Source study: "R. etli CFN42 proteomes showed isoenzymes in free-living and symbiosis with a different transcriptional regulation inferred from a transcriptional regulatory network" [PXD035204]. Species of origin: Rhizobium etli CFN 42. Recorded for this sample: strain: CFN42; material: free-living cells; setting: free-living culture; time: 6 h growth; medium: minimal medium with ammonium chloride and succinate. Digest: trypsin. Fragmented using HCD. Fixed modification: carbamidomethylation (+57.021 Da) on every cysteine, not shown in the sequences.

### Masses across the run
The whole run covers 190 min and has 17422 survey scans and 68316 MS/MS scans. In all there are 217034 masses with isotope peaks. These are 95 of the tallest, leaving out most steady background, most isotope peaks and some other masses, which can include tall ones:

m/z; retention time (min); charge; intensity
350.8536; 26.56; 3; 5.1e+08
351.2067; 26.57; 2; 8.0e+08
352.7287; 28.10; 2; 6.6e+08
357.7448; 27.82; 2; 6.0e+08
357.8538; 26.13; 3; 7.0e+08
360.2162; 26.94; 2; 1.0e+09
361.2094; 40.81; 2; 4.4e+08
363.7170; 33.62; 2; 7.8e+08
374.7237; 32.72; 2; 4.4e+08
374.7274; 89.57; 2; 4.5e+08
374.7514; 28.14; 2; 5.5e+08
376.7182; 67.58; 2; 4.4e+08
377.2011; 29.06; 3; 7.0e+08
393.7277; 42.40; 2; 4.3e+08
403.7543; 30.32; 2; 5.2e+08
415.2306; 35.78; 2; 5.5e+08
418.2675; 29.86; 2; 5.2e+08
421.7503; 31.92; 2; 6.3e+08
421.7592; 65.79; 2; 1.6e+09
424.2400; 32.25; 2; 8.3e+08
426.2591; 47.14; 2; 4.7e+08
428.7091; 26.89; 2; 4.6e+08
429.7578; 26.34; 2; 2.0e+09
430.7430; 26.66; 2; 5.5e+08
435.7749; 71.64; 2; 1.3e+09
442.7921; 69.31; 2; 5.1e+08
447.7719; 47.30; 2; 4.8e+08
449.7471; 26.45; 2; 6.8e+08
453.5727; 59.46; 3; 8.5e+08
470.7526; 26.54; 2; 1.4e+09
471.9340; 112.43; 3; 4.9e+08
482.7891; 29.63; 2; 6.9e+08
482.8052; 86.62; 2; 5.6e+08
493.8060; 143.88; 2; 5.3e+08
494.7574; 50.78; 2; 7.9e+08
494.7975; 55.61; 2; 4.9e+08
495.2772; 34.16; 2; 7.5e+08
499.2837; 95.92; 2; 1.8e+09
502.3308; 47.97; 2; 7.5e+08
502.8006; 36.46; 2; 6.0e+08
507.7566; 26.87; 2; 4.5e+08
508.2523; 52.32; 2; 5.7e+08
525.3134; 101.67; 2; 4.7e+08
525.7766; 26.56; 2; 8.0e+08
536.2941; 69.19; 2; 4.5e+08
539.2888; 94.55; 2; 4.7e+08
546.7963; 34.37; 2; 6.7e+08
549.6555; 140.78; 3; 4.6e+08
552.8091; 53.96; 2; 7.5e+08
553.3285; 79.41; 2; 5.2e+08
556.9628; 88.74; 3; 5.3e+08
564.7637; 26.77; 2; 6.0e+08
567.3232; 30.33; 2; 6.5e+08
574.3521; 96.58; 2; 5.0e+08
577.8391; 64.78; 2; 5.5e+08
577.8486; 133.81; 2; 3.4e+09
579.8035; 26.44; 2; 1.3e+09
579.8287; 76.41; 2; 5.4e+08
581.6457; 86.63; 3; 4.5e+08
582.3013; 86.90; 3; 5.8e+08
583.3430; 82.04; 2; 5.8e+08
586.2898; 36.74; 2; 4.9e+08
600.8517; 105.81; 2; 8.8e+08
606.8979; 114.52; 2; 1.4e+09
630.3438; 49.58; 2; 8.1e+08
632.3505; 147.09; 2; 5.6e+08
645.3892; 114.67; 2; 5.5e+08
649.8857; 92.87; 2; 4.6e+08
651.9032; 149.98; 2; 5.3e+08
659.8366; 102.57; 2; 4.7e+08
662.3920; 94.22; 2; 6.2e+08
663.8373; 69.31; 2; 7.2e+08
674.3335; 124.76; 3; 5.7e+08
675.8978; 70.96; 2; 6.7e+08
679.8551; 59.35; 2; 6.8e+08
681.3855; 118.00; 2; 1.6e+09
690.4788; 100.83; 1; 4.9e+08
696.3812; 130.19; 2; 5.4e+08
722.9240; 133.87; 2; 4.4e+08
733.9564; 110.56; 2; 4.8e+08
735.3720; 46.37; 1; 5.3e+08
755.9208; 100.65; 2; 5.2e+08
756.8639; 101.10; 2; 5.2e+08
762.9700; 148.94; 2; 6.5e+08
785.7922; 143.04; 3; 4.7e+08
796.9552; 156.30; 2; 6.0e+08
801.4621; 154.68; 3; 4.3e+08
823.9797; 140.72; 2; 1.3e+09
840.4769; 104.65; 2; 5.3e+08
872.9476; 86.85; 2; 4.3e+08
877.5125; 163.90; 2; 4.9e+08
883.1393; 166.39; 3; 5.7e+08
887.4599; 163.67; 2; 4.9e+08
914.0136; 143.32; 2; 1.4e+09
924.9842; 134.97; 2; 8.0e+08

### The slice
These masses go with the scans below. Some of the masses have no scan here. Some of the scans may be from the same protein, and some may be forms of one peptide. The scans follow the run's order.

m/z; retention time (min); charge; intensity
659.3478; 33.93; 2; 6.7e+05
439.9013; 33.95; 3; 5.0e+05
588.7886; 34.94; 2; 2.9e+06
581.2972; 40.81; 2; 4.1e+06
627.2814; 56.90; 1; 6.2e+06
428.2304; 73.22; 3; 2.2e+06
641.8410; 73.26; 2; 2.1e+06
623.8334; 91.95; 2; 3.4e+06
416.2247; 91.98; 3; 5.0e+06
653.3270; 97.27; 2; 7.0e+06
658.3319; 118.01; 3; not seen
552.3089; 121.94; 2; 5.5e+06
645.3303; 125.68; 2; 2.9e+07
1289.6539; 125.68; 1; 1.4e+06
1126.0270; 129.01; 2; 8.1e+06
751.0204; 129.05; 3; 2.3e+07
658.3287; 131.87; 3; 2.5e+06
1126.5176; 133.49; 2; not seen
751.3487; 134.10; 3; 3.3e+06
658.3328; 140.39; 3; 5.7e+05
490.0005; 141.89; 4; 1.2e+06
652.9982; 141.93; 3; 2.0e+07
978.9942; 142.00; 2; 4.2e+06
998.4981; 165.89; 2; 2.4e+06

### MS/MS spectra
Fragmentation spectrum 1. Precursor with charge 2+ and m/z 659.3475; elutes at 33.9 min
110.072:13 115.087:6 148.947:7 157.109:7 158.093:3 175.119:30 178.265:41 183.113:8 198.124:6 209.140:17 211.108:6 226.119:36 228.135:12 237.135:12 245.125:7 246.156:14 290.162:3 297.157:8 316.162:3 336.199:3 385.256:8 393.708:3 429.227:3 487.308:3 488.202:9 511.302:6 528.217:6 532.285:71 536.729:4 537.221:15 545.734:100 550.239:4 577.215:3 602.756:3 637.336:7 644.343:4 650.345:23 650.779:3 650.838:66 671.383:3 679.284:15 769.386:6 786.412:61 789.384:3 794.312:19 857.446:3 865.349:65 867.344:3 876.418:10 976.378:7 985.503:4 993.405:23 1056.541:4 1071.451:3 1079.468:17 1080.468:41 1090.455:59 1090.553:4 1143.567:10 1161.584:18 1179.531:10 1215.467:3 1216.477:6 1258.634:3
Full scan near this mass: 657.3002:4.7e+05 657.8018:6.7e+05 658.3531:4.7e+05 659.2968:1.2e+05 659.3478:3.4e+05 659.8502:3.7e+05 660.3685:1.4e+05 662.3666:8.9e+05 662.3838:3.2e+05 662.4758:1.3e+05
Ions assigned: 157.109 = y1-H2O+ | 158.093 = y1-NH3+ | 175.119 = y1+ | 245.125 = y2-NH3+ | 316.162 = y3-NH3+ | 336.199 = b7++ | 393.708 = b8++ | 429.227 = b9++ | 511.302 = b5-H2O+ | 532.285 = y5+ | 650.345 = parent-H2O++ | 650.838 = parent-NH3++ | 671.383 = b7+ | 769.386 = b8-NH3+ | 786.412 = b8+ | 789.384 = y8+ | 857.446 = b9+ | 876.418 = y9+ | 985.503 = b10+ | 1056.541 = b11+ | 1090.553 = y11+ | 1143.567 = b12+ | 1161.584 = y12+
Peptide: RATISAADAQASR
How sure: 0.99
Alternative assignments: none in contention
Source protein: tRNA threonylcarbamoyladenosine biosynthesis protein TsaE (RHE_CH00029, Q2KE74)

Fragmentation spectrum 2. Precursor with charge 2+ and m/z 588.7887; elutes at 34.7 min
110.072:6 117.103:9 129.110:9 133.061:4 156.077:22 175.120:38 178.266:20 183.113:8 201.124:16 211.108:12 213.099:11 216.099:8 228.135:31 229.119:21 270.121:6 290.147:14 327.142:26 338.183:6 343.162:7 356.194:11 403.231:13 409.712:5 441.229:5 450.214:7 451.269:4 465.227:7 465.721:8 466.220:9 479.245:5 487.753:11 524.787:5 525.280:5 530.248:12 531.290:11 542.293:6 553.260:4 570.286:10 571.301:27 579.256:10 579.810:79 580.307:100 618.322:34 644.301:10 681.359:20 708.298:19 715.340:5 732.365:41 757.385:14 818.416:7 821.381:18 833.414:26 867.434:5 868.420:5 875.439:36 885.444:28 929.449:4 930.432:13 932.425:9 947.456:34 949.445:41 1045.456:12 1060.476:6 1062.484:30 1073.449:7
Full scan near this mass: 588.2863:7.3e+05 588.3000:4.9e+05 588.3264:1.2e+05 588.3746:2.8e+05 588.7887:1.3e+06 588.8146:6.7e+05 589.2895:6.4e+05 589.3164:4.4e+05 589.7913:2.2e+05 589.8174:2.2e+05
Ions assigned: 175.120 = y1+ | 211.108 = b2-NH3+ | 228.135 = b2+ | 338.183 = b3-H2O+ | 356.194 = b3+ | 450.214 = y3+ | 451.269 = b4-H2O+ | 466.220 = y7-H2O++ | 530.248 = y8-H2O++ | 579.256 = y4+ | 580.307 = b5-H2O+ | 644.301 = y5-CH4SO+ | 708.298 = y5+ | 757.385 = y6-CH4SO+ | 821.381 = y6+ | 885.444 = y7-CH4SO+ | 932.425 = y7-NH3+ | 949.445 = y7+ | 1060.476 = y8-NH3+
Peptide: VQQLEEQM[Oxidation]R
How sure: 0.98
Alternative assignments: none in contention
Source protein: Cell division coordinator CpoB (cpoB, A0AAN1ELH0)
Probable second peptide in the scan: LDNTNSQIDR (2+), giving 229.119 = b2+ | 290.147 = y2+ | 343.162 = b3+ | 403.231 = y3+ | 531.290 = y4+ | 618.322 = y5+ | 732.365 = y6+ | 833.414 = y7+ | 947.456 = y8+ | 1062.484 = y9+

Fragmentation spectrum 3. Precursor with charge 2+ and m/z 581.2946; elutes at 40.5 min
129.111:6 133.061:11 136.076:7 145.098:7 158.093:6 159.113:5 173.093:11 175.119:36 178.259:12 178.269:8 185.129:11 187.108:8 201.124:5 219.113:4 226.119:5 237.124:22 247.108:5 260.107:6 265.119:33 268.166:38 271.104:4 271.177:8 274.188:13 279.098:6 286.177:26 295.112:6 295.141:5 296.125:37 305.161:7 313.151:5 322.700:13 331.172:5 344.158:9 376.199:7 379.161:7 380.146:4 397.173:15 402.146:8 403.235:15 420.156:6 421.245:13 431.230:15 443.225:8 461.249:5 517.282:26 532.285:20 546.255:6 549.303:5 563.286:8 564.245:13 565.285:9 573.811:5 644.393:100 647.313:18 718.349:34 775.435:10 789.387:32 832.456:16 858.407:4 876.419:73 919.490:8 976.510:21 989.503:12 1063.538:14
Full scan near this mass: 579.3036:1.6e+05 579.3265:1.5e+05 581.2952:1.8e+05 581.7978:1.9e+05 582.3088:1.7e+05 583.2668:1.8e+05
Against scan 1, the neutral mass is about 156.11 Da lighter. Recurring here: that scan's y1+, y5+, y8+ and y9+.
Ions assigned: 145.098 = a2+ | 158.093 = y1-NH3+ | 173.093 = b2+ | 175.119 = y1+ | 268.166 = b3-H2O+ | 286.177 = b3+ | 461.249 = y4+ | 532.285 = y5+ | 647.313 = y6+ | 718.349 = y7+ | 789.387 = y8+ | 858.407 = y9-H2O+ | 876.419 = y9+ | 989.503 = y10+
Peptide: ATISAADAQASR
How sure: 0.99
Alternative assignments: none in contention
Source protein: tRNA threonylcarbamoyladenosine biosynthesis protein TsaE (RHE_CH00029, Q2KE74)

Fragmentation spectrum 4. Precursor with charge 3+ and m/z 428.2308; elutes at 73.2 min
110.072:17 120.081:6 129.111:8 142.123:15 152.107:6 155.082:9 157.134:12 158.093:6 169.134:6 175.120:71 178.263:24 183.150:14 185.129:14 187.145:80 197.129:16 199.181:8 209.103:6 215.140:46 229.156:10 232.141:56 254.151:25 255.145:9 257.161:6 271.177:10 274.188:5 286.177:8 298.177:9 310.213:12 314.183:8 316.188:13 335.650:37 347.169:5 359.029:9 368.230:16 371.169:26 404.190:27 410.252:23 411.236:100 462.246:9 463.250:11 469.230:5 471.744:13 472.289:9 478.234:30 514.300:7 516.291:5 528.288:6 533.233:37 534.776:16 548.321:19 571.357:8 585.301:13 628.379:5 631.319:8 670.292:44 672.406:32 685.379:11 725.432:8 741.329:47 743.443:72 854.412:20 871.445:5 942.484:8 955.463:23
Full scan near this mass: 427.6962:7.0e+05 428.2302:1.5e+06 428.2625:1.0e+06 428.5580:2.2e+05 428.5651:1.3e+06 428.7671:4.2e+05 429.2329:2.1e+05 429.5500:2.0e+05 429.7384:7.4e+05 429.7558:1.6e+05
Ions assigned: 110.072 = imm(H) | 157.134 = int LA-CO | 158.093 = y1-NH3+ | 175.120 = y1+ | 185.129 = int LA | 187.145 = a2+ | 197.129 = b2-H2O+ | 209.103 = int AH | 215.140 = b2+ | 232.141 = y2+ | 286.177 = int TLA | 298.177 = int TLT-H2O | 310.213 = b3-H2O+ | 316.188 = int TLT | 335.650 = y6++ | 347.169 = y3+ | 371.169 = y7++ | 404.190 = y4+ | 469.230 = y9-H2O++ | 478.234 = y9++ | 533.233 = y5+ | 534.776 = y10++ | 585.301 = y11++ | 670.292 = y6+ | 741.329 = y7+ | 854.412 = y8+ | 955.463 = y9+
Peptide: ITLTLAHEGN[Deamidated]GR
How sure: 0.99
Alternative assignments: none in contention
Source protein: tRNA threonylcarbamoyladenosine biosynthesis protein TsaE (RHE_CH00029, Q2KE74)

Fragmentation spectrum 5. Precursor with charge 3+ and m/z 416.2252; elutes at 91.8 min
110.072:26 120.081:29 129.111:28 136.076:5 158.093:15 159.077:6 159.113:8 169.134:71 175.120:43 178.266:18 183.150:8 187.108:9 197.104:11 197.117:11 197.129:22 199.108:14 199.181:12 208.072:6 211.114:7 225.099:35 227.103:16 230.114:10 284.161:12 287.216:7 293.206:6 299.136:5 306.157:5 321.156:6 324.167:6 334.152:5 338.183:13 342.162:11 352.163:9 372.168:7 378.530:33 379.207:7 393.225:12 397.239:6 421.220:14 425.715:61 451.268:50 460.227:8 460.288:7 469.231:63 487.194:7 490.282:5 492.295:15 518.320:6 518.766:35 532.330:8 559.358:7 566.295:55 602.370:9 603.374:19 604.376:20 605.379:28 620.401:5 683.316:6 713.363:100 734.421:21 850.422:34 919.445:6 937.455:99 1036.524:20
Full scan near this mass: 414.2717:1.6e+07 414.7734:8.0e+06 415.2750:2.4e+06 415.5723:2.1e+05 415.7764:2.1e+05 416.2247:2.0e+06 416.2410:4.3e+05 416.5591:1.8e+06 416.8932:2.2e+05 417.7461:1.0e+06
Ions assigned: 110.072 = imm(H) | 120.081 = imm(F) | 136.076 = imm(Y) | 158.093 = y1-NH3+ | 159.113 = int VS-CO | 169.134 = int PV-CO | 175.120 = y1+ | 183.150 = a2+ | 187.108 = int VS | 197.104 = int SH-CO | 197.129 = int PV | 225.099 = int SH | 284.161 = int PVS | 306.157 = int VSH-H2O | 321.156 = y2-NH3+ | 324.167 = int VSH | 338.183 = y2+ | 372.168 = int SHF | 378.530 = y9+++ | 421.220 = int PVSH | 425.715 = y6++ | 451.268 = y3+ | 460.227 = y7-H2O++ | 469.231 = y7++ | 487.194 = int SHFD | 518.766 = y8++ | 566.295 = y4+ | 683.316 = int PVSHFD | 713.363 = y5+ | 850.422 = y6+ | 919.445 = y7-H2O+ | 937.455 = y7+ | 1036.524 = y8+
Peptide: IPVSHFDLYR
How sure: 0.99
Alternative assignments: none in contention
Source protein: tRNA threonylcarbamoyladenosine biosynthesis protein TsaE (RHE_CH00029, Q2KE74)

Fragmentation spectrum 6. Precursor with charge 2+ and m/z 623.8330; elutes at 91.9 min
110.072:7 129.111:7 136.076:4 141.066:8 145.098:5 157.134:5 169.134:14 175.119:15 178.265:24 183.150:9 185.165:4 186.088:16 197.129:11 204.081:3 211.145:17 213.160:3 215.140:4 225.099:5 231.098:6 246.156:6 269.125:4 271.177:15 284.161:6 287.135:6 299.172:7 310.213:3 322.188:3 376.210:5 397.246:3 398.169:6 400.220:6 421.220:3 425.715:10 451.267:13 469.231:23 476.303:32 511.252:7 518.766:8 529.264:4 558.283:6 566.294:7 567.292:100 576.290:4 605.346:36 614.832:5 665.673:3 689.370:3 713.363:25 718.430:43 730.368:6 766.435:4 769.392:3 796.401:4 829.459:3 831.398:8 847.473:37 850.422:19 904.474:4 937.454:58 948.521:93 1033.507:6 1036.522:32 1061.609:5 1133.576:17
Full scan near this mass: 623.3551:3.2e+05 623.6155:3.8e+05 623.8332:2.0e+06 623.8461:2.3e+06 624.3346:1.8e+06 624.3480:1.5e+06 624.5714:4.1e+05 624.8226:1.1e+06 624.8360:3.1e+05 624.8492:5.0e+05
The same neutral mass as scan 5, in a different charge state and at about the same time. The peaks in common include that scan's y4+, y5+, y6+, y6++, y7+, y7++, y8+ and y8++.
Ions assigned: 110.072 = imm(H) | 136.076 = imm(Y) | 169.134 = int PV-CO | 175.119 = y1+ | 183.150 = a2+ | 197.129 = int PV | 211.145 = b2+ | 225.099 = int SH | 284.161 = int PVS | 310.213 = b3+ | 397.246 = b4+ | 421.220 = int PVSH | 425.715 = y6++ | 451.267 = y3+ | 469.231 = y7++ | 518.766 = y8++ | 558.283 = y9-H2O++ | 566.294 = y4+ | 567.292 = y9++ | 614.832 = parent-H2O++ | 713.363 = y5+ | 796.401 = b7+ | 850.422 = y6+ | 937.454 = y7+ | 1036.522 = y8+ | 1133.576 = y9+
Peptide: IPVSHFDLYR
How sure: 0.99
Alternative assignments: none in contention
Source protein: tRNA threonylcarbamoyladenosine biosynthesis protein TsaE (RHE_CH00029, Q2KE74)

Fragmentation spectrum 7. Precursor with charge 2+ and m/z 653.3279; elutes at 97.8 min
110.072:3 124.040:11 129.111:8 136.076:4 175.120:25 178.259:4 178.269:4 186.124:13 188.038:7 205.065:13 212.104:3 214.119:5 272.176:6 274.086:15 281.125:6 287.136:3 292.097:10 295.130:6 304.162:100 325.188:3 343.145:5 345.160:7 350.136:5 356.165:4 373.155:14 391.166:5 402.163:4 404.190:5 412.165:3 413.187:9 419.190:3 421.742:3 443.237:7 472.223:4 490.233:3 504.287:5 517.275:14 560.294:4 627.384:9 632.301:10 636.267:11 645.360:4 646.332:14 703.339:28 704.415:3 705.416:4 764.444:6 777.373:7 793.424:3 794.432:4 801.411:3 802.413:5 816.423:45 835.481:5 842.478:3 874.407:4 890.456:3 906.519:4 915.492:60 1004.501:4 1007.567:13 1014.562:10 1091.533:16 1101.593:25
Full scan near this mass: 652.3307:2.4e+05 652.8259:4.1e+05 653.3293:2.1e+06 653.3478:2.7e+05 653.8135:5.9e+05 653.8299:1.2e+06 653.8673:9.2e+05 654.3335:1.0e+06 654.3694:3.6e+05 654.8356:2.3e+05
Ions assigned: 175.120 = y1+ | 205.065 = b2+ | 274.086 = b3-H2O+ | 292.097 = b3+ | 373.155 = b4-H2O+ | 391.166 = b4+ | 404.190 = y4+ | 472.223 = b5-H2O+ | 490.233 = b5+ | 517.275 = y5+ | 632.301 = y6+ | 703.339 = y7+ | 816.423 = y8+ | 915.492 = y9+ | 1014.562 = y10+ | 1101.593 = y11+
Peptide: GM[Oxidation]SVVIADLGGDR
How sure: 0.99
Alternative assignments: none in contention
Source protein: Probable oxidoreductase protein (RHE_CH03925, Q2K3B6)

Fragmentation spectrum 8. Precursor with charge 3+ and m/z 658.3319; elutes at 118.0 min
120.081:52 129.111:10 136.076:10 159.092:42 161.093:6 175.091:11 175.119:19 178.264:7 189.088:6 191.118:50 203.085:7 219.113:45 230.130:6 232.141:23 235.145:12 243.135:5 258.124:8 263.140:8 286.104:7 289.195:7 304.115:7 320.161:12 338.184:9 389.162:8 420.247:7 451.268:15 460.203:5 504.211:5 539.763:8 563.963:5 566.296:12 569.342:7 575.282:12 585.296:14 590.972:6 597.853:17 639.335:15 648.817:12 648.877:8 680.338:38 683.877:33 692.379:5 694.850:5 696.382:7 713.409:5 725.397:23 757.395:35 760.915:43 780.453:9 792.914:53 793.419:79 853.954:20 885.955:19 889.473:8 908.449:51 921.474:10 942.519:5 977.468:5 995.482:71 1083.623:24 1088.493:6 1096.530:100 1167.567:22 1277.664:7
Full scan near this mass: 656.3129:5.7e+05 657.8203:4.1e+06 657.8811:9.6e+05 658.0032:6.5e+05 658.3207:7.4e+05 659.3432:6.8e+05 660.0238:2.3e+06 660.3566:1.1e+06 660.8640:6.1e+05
Ions assigned: 159.092 = imm(W) | 175.091 = a2+ | 175.119 = y1+ | 203.085 = b2+ | 389.162 = b3+ | 420.247 = y7++ | 460.203 = b4+ | 569.342 = y5+ | 590.972 = y15+++ | 597.853 = y10++ | 683.877 = y12++ | 725.397 = y13-CH4SO++ | 757.395 = y13++ | 760.915 = y14-CH4SO++ | 792.914 = y14++ | 853.954 = y15-CH4SO++ | 885.955 = y15++ | 889.473 = y16-CH4SO++ | 921.474 = y16++
Peptide: MAWAM[Oxidation]GDIIENRPPLSR
How sure: 0.99
Alternative assignments: none in contention
Source protein: Probable oxidoreductase protein (RHE_CH03925, Q2K3B6)
Probable second peptide in the scan: FATSDLNDLYR (2+), giving 219.113 = b2+ | 320.161 = b3+ | 338.184 = y2+ | 451.268 = y3+ | 566.296 = y4+ | 680.338 = y5+ | 793.419 = y6+ | 908.449 = y7+ | 995.482 = y8+ | 1096.530 = y9+ | 1167.567 = y10+

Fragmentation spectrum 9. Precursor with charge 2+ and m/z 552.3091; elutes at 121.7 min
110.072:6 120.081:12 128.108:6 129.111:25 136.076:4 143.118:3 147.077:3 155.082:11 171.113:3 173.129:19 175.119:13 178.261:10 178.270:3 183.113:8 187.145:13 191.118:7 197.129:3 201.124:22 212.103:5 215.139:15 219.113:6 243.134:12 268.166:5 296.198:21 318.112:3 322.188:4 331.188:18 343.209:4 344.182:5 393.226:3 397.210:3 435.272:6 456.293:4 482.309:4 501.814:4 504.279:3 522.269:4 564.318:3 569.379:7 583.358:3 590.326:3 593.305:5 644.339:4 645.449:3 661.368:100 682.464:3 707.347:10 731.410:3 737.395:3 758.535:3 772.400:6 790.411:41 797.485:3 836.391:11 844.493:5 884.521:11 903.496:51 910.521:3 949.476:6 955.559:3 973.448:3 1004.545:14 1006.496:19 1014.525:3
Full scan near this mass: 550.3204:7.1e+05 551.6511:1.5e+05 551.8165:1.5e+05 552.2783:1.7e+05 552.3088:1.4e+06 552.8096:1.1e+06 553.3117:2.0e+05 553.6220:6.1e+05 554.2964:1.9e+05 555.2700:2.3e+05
Ions assigned: 120.081 = imm(F) | 173.129 = a2+ | 175.119 = y1+ | 183.113 = b2-H2O+ | 187.145 = int TI-CO | 197.129 = int TI-H2O | 201.124 = b2+ | 215.139 = int TI | 243.134 = int IE | 296.198 = b3-H2O+ | 322.188 = y2+ | 331.188 = y5++ | 344.182 = int TIE | 435.272 = y3+ | 564.318 = y4+ | 644.339 = y5-NH3+ | 661.368 = y5+ | 772.400 = y6-H2O+ | 790.411 = y6+ | 903.496 = y7+ | 1004.545 = y8+
Peptide: VTIEPELFR
How sure: 0.99
Alternative assignments: none in contention
Source protein: tRNA threonylcarbamoyladenosine biosynthesis protein TsaE (RHE_CH00029, Q2KE74)

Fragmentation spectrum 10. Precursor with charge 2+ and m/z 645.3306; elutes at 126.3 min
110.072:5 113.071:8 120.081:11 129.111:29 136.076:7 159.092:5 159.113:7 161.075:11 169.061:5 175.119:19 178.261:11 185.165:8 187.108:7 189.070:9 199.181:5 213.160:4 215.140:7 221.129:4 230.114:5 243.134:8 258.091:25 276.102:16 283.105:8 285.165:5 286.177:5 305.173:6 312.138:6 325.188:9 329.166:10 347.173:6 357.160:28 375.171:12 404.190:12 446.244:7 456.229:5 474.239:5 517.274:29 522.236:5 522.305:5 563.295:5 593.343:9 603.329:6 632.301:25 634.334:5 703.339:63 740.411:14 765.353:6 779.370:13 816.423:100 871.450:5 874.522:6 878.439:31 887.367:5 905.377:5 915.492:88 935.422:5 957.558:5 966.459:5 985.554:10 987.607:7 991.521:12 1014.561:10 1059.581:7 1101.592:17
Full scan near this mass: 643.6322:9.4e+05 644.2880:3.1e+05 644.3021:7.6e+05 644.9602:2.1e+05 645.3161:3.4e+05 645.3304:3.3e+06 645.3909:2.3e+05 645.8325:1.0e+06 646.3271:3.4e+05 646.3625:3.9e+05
Against scan 7, the neutral mass is about 15.99 Da lighter. Recurring here: scan 7's y4+, y5+, y6+, y7+, y8+, y9+, y10+ and y11+. Moved by the same mass: that scan's b2+ to 189.070, b3+ to 276.102, b4+ to 375.171, b5+ to 474.239.
Ions assigned: 159.113 = int SV-CO | 161.075 = a2+ | 175.119 = y1+ | 185.165 = int VI-CO | 187.108 = int SV | 189.070 = b2+ | 213.160 = int VI | 258.091 = b3-H2O+ | 276.102 = b3+ | 286.177 = int SVV | 347.173 = a4+ | 357.160 = b4-H2O+ | 375.171 = b4+ | 404.190 = y4+ | 446.244 = a5+ | 456.229 = b5-H2O+ | 474.239 = b5+ | 517.274 = y5+ | 632.301 = y6+ | 703.339 = y7+ | 816.423 = y8+ | 915.492 = y9+ | 1014.561 = y10+ | 1101.592 = y11+
Peptide: GMSVVIADLGGDR
How sure: 0.99
Alternative assignments: none in contention
Source protein: Probable oxidoreductase protein (RHE_CH03925, Q2K3B6)

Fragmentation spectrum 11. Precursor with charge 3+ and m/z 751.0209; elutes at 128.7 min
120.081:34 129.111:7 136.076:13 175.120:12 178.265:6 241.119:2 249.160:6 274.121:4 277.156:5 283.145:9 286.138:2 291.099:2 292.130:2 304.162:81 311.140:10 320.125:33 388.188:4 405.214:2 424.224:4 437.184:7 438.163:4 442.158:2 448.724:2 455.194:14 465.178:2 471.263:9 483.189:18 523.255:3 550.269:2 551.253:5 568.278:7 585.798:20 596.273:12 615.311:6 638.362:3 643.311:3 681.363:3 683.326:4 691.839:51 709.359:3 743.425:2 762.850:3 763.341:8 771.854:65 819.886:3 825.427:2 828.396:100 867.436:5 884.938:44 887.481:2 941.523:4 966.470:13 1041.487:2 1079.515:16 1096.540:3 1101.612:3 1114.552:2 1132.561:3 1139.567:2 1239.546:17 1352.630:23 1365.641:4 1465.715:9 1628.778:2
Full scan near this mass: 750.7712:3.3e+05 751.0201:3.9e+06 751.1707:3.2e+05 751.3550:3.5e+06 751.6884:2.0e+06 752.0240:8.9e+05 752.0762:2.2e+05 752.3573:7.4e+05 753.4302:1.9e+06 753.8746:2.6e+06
Ions assigned: 120.081 = imm(F) | 136.076 = imm(Y) | 175.120 = y1+ | 249.160 = int YI-CO | 274.121 = int LC | 277.156 = int YI | 283.145 = int FY-CO | 286.138 = int DVA | 292.130 = a3+ | 304.162 = y2+ | 311.140 = int FY | 320.125 = b3+ | 424.224 = int FYI | 442.158 = int PDND | 455.194 = a4+ | 465.178 = b4-H2O+ | 471.263 = y8++ | 483.189 = b4+ | 550.269 = int YILC | 568.278 = a5+ | 585.798 = y10++ | 596.273 = b5+ | 615.311 = y5+ | 643.311 = y11++ | 681.363 = a6+ | 683.326 = y12-NH3++ | 691.839 = y12++ | 709.359 = b6+ | 762.850 = y13-H2O++ | 763.341 = y13-NH3++ | 771.854 = y13++ | 819.886 = y14-NH3++ | 825.427 = y7-NH3+ | 828.396 = y14++ | 884.938 = y15++ | 941.523 = y8+ | 966.470 = y16++ | 1365.641 = y12-NH3+
Peptide: GDFYILCPDNDVARPVDER
How sure: 0.99
Alternative assignments: none in contention
Source protein: Probable oxidoreductase protein (RHE_CH03925, Q2K3B6)

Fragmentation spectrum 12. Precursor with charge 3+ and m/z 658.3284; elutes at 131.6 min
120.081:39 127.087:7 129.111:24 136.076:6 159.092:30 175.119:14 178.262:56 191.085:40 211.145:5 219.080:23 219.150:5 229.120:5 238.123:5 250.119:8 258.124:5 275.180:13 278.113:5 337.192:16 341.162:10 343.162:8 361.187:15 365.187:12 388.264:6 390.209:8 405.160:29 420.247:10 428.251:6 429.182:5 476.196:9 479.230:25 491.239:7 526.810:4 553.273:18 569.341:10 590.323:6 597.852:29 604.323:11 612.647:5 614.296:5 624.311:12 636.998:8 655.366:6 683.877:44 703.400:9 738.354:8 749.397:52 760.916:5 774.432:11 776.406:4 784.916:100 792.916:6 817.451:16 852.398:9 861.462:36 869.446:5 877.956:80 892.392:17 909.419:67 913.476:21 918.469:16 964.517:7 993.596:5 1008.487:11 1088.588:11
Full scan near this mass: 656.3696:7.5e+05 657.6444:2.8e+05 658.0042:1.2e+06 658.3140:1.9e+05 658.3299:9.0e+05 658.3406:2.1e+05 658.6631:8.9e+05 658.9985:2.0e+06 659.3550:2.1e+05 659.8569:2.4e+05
The same precursor as scan 8, but 14 min later. A modification may sit on another residue here, which would move the fragments between the two sites. Shared peaks include that scan's y1+, y5+, y7++, y10++ and y12++.
Ions assigned: 159.092 = imm(W) | 175.119 = y1+ | 191.085 = a2+ | 211.145 = int PL | 219.080 = b2+ | 229.120 = int DI | 258.124 = int AW | 341.162 = b3-CH4SO+ | 405.160 = b3+ | 420.247 = y7++ | 476.196 = b4+ | 569.341 = y5+ | 597.852 = y10++ | 636.998 = parent-CH4SO+++ | 655.366 = y11++ | 683.877 = y12++ | 749.397 = y13++ | 776.406 = y14-NH3++ | 784.916 = y14++ | 869.446 = y15-NH3++ | 877.956 = y15++ | 913.476 = y16++
Peptide: M[Oxidation]AWAMGDIIENRPPLSR
How sure: 0.99
Alternative assignments: none in contention
Source protein: Probable oxidoreductase protein (RHE_CH03925, Q2K3B6)

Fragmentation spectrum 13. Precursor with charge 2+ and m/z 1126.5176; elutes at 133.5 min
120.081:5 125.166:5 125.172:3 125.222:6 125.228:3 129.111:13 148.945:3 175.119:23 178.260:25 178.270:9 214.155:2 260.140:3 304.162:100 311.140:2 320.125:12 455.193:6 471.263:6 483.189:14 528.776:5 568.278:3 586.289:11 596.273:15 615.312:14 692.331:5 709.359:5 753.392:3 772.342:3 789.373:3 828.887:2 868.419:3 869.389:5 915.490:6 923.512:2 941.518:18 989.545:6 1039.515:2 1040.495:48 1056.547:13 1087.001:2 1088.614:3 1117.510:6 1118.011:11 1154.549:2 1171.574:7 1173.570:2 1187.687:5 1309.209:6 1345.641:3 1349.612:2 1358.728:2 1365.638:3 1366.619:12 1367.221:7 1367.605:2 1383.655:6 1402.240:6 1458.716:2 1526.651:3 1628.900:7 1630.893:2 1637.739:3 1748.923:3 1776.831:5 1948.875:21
Compared with scan 11, this peptide measures about 0.98 Da heavier. The peaks in common include scan 11's b3+, b4+, b5+, b6+, y1+, y2+, y5+ and y8+. Shifted by that mass, divided by the ion's charge: scan 11's y10++ to 586.289, y12++ to 692.331, y13++ to 772.342, y14++ to 828.887.
Ions assigned: 120.081 = imm(F) | 175.119 = y1+ | 304.162 = y2+ | 311.140 = int FY | 320.125 = b3+ | 455.193 = a4+ | 483.189 = b4+ | 528.776 = y9++ | 568.278 = a5+ | 586.289 = y10++ | 596.273 = b5+ | 615.312 = y5+ | 692.331 = y12++ | 709.359 = b6+ | 772.342 = y13++ | 828.887 = y14++ | 869.389 = b7+ | 923.512 = y8-H2O+ | 941.518 = y8+ | 1039.515 = y9-NH3+ | 1040.495 = y17++ | 1056.547 = y9+ | 1117.510 = parent-H2O++ | 1118.011 = parent-NH3++ | 1154.549 = y10-NH3+ | 1171.574 = y10+ | 1365.638 = y12-H2O+ | 1366.619 = y12-NH3+ | 1383.655 = y12+ | 1526.651 = y13-NH3+ | 1637.739 = b14+ | 1948.875 = b17+
Peptide: GDFYILCPDN[Deamidated]DVARPVDER
How sure: 0.99
Alternative assignments: none in contention
Source protein: Probable oxidoreductase protein (RHE_CH03925, Q2K3B6)

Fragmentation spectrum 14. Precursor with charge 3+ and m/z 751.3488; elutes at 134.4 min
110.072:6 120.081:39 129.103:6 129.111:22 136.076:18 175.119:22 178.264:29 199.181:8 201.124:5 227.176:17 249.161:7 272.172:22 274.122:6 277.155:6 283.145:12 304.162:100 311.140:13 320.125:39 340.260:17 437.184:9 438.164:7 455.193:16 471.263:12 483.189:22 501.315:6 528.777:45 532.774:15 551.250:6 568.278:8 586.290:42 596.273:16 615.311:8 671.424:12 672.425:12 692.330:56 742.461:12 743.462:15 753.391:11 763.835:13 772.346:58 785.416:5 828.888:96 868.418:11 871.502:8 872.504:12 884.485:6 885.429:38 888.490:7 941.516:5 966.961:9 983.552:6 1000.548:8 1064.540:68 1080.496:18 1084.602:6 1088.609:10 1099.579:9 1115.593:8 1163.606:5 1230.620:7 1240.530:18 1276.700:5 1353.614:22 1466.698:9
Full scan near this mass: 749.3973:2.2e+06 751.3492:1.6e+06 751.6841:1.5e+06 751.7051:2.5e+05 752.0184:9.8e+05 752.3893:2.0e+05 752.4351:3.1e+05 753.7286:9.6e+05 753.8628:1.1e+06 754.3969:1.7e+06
Same neutral mass as scan 13, in a different charge state. Shared peaks include scan 13's y2+, y5+, y8+, y9++, y10++, y12++, y13++ and y14++.
Ions assigned: 120.081 = imm(F) | 136.076 = imm(Y) | 175.119 = y1+ | 199.181 = int IL-CO | 227.176 = int IL | 249.161 = int YI-CO | 274.122 = int LC | 277.155 = int YI | 283.145 = int FY-CO | 304.162 = y2+ | 311.140 = int FY | 320.125 = b3+ | 455.193 = a4+ | 471.263 = y8++ | 483.189 = b4+ | 528.777 = y9++ | 568.278 = a5+ | 586.290 = y10++ | 596.273 = b5+ | 615.311 = y5+ | 692.330 = y12++ | 763.835 = y13-NH3++ | 772.346 = y13++ | 828.888 = y14++ | 885.429 = y15++ | 941.516 = y8+ | 966.961 = y16++
Peptide: GDFYILCPDN[Deamidated]DVARPVDER
How sure: 0.99
Alternative assignments: none in contention
Source protein: Probable oxidoreductase protein (RHE_CH03925, Q2K3B6)

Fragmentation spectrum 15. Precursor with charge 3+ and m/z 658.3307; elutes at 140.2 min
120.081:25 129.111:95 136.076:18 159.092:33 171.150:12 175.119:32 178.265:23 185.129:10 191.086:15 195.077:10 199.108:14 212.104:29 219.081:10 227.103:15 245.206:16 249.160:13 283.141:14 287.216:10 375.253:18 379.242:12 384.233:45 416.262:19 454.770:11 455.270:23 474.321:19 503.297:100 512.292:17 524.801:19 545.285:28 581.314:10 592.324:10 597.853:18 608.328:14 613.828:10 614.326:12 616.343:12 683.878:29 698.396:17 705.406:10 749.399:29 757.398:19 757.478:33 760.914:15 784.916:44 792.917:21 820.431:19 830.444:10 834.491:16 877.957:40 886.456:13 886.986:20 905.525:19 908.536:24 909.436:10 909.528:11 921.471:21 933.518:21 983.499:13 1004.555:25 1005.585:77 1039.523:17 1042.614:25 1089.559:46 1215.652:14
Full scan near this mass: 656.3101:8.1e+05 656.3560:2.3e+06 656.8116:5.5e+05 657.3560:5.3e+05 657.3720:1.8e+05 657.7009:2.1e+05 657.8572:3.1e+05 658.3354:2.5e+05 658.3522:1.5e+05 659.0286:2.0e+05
Same precursor as scan 8, but 22 min later. A modification may sit on another residue here, which would move the fragments between the two sites. The peaks in common include scan 8's y1+, y10++ and y12++.
Ions assigned: 159.092 = imm(W) | 175.119 = y1+ | 191.086 = a2+ | 219.081 = b2+ | 597.853 = y10++ | 683.878 = y12++ | 749.399 = y13++ | 784.916 = y14++ | 877.957 = y15++
Peptide: M[Oxidation]AWAMGDIIENRPPLSR
How sure: 0.90
Alternative assignments: none in contention
Source protein: Probable oxidoreductase protein (RHE_CH03925, Q2K3B6)

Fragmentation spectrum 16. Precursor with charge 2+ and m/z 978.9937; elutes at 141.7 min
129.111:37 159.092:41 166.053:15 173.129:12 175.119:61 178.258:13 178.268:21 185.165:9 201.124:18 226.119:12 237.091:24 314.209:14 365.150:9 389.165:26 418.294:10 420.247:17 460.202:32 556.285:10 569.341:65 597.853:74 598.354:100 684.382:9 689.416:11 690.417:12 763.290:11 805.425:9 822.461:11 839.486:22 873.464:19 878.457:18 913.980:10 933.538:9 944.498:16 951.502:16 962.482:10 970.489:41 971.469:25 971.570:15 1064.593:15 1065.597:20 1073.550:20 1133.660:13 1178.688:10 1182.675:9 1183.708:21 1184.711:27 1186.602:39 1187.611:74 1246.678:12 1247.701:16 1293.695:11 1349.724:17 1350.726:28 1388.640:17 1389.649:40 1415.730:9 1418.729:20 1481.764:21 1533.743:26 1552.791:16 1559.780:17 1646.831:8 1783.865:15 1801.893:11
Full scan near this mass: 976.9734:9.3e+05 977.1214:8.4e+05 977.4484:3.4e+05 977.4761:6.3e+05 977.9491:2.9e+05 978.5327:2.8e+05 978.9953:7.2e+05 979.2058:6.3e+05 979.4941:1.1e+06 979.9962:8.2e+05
Compared with scan 12, the neutral mass is about 15.99 Da lighter. Shared peaks include scan 12's y1+, y5+ and y10++. Moved by the same mass: that scan's b3+ to 389.165, b4+ to 460.202.
Ions assigned: 159.092 = imm(W) | 175.119 = y1+ | 389.165 = b3+ | 460.202 = b4+ | 569.341 = y5+ | 597.853 = y10++ | 598.354 = y10++ 13C | 763.290 = b7+ | 822.461 = y7-NH3+ | 839.486 = y7+ | 951.502 = y8-NH3+ | 970.489 = parent-NH3++ | 1064.593 = y9-NH3+ | 1065.597 = y9-NH3+ 13C | 1349.724 = y12-NH3+ | 1350.726 = y12-NH3+ 13C | 1388.640 = b12+
Peptide: MAWAMGDIIENRPPLSR
How sure: 0.90
Alternative assignments: none in contention
Source protein: Probable oxidoreductase protein (RHE_CH03925, Q2K3B6)

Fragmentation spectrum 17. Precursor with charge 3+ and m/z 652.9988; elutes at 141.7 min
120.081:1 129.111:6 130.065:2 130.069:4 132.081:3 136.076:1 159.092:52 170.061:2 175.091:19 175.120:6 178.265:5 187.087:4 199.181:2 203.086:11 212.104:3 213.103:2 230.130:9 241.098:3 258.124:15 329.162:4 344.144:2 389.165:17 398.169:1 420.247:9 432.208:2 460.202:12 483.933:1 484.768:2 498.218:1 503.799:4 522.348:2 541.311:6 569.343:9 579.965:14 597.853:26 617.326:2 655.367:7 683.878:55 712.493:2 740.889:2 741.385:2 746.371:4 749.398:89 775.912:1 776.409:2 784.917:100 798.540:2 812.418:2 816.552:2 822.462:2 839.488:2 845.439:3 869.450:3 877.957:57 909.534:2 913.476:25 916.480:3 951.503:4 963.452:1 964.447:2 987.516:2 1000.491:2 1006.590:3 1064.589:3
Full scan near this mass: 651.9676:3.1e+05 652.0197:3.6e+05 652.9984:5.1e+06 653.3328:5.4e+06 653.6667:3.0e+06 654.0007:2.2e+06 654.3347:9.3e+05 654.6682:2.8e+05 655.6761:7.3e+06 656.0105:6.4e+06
The same neutral mass as scan 16, at another charge and at about the same time. The peaks in common include scan 16's b3+, b4+, y1+, y5+, y7+ and y10++.
Ions assigned: 159.092 = imm(W) | 175.091 = a2+ | 175.120 = y1+ | 203.086 = b2+ | 230.130 = int AW-CO | 258.124 = int AW | 329.162 = int AWA | 389.165 = b3+ | 420.247 = y7++ | 432.208 = a4+ | 460.202 = b4+ | 484.768 = y8++ | 541.311 = y9++ | 569.343 = y5+ | 597.853 = y10++ | 655.367 = y11++ | 683.878 = y12++ | 740.889 = y13-NH3++ | 741.385 = y13-NH3++ 13C | 749.398 = y13++ | 775.912 = y14-H2O++ | 776.409 = y14-NH3++ | 784.917 = y14++ | 822.462 = y7-NH3+ | 839.488 = y7+ | 869.450 = y15-NH3++ | 877.957 = y15++ | 913.476 = y16++ | 951.503 = y8-NH3+ | 1064.589 = y9-NH3+
Peptide: MAWAMGDIIENRPPLSR
How sure: 0.99
Alternative assignments: none in contention
Source protein: Probable oxidoreductase protein (RHE_CH03925, Q2K3B6)

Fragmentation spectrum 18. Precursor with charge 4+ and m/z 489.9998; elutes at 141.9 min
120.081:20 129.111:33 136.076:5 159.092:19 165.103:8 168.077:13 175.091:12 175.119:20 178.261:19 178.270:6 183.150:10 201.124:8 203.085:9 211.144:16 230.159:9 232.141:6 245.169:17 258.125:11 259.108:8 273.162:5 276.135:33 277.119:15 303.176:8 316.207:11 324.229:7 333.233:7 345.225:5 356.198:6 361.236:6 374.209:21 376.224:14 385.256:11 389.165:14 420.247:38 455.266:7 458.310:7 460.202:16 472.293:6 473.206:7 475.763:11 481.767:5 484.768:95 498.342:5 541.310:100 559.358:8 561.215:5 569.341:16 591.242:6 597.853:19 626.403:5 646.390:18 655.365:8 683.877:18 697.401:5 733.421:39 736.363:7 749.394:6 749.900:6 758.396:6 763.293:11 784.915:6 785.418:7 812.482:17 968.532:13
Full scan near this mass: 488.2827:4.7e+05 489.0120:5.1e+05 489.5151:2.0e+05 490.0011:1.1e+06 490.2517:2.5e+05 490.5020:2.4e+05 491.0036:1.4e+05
The same neutral mass as scan 16, at another charge and at about the same time. Recurring here: that scan's b3+, b4+, b7+, y1+, y5+ and y10++.
Ions assigned: 159.092 = imm(W) | 175.091 = a2+ | 175.119 = y1+ | 183.150 = int PL-CO | 201.124 = int LS | 203.085 = b2+ | 211.144 = int PL | 258.125 = int AW | 389.165 = b3+ | 420.247 = y7++ | 455.266 = y4-NH3+ | 460.202 = b4+ | 472.293 = y4+ | 475.763 = y8-H2O++ | 484.768 = y8++ | 541.310 = y9++ | 569.341 = y5+ | 591.242 = b5+ | 597.853 = y10++ | 655.365 = y11++ | 683.877 = y12++ | 749.394 = y13++ | 749.900 = y13++ 13C | 763.293 = b7+ | 784.915 = y14++ | 785.418 = y14++ 13C | 968.532 = y8+
Peptide: MAWAMGDIIENRPPLSR
How sure: 0.99
Alternative assignments: none in contention
Source protein: Probable oxidoreductase protein (RHE_CH03925, Q2K3B6)

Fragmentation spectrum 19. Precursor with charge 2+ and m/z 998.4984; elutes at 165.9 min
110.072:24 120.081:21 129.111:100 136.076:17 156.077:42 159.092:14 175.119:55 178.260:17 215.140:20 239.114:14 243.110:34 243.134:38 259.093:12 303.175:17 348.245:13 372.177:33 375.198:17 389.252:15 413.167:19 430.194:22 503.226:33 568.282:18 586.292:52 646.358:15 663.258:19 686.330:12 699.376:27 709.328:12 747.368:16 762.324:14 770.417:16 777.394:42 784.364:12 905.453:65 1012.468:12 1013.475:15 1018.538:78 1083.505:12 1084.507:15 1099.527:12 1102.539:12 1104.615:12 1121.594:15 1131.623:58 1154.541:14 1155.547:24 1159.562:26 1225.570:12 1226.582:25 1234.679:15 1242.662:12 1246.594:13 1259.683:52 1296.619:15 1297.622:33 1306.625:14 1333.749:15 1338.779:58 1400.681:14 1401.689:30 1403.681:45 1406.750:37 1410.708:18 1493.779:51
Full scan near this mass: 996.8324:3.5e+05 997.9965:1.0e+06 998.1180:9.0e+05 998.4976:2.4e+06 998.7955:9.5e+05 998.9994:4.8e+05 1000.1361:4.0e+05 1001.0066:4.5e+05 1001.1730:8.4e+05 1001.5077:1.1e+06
Ions assigned: 120.081 = imm(F) | 175.119 = y1+ | 215.140 = a2+ | 243.134 = b2+ | 372.177 = b3+ | 389.252 = y3+ | 646.358 = y5+ | 777.394 = y6+ | 905.453 = y7+ | 1018.538 = y8+ | 1131.623 = y9+ | 1242.662 = y10-NH3+ | 1259.683 = y10+ | 1406.750 = y11+ | 1493.779 = y12+
Peptide: IEEMSFQLLQMQETIR
How sure: 0.99
Alternative assignments: none in contention
Source protein: Cell division coordinator CpoB (cpoB, A0AAN1ELH0)

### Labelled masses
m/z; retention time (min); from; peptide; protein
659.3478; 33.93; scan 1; RATISAADAQASR; tRNA threonylcarbamoyladenosine biosynthesis protein TsaE (Q2KE74)
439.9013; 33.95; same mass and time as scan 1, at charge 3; RATISAADAQASR; tRNA threonylcarbamoyladenosine biosynthesis protein TsaE (Q2KE74)
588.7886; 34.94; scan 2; VQQLEEQM[Oxidation]R; cpoB
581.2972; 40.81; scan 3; ATISAADAQASR; tRNA threonylcarbamoyladenosine biosynthesis protein TsaE (Q2KE74)
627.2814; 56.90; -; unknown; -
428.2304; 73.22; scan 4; ITLTLAHEGN[Deamidated]GR; tRNA threonylcarbamoyladenosine biosynthesis protein TsaE (Q2KE74)
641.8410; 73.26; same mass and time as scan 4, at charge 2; ITLTLAHEGN[Deamidated]GR; tRNA threonylcarbamoyladenosine biosynthesis protein TsaE (Q2KE74)
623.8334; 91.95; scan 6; IPVSHFDLYR; tRNA threonylcarbamoyladenosine biosynthesis protein TsaE (Q2KE74)
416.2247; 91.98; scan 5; IPVSHFDLYR; tRNA threonylcarbamoyladenosine biosynthesis protein TsaE (Q2KE74)
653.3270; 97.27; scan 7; GM[Oxidation]SVVIADLGGDR; Probable oxidoreductase protein (Q2K3B6)
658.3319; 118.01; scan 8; MAWAM[Oxidation]GDIIENRPPLSR; Probable oxidoreductase protein (Q2K3B6)
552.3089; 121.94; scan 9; VTIEPELFR; tRNA threonylcarbamoyladenosine biosynthesis protein TsaE (Q2KE74)
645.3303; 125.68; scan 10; GMSVVIADLGGDR; Probable oxidoreductase protein (Q2K3B6)
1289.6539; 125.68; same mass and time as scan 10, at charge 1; GMSVVIADLGGDR; Probable oxidoreductase protein (Q2K3B6)
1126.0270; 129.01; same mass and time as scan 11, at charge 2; GDFYILCPDNDVARPVDER; Probable oxidoreductase protein (Q2K3B6)
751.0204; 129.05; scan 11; GDFYILCPDNDVARPVDER; Probable oxidoreductase protein (Q2K3B6)
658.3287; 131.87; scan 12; M[Oxidation]AWAMGDIIENRPPLSR; Probable oxidoreductase protein (Q2K3B6)
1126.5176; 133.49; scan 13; GDFYILCPDN[Deamidated]DVARPVDER; Probable oxidoreductase protein (Q2K3B6)
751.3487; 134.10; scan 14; GDFYILCPDN[Deamidated]DVARPVDER; Probable oxidoreductase protein (Q2K3B6)
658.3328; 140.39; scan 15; M[Oxidation]AWAMGDIIENRPPLSR; Probable oxidoreductase protein (Q2K3B6)
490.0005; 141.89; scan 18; MAWAMGDIIENRPPLSR; Probable oxidoreductase protein (Q2K3B6)
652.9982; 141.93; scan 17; MAWAMGDIIENRPPLSR; Probable oxidoreductase protein (Q2K3B6)
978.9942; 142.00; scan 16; MAWAMGDIIENRPPLSR; Probable oxidoreductase protein (Q2K3B6)
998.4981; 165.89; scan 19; IEEMSFQLLQMQETIR; cpoB

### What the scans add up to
- Scans 1, 3, 4, 5, 6 and 9: 5 peptides of tRNA threonylcarbamoyladenosine biosynthesis protein TsaE (RHE_CH00029, Q2KE74). These scans cover residues 78-87, 125-149 and 407-415 of its 504 residues.
- Scans 2 and 19: 2 peptides of Cell division coordinator CpoB (cpoB, A0AAN1ELH0). These scans cover residues 57-65 and 71-86 of its 329 residues.
- Scans 7, 8, 10, 11, 12, 13, 14, 15, 16, 17 and 18: 3 peptides of Probable oxidoreductase protein (RHE_CH03925, Q2K3B6). These scans cover residues 42-54, 238-256 and 258-274 of its 290 residues.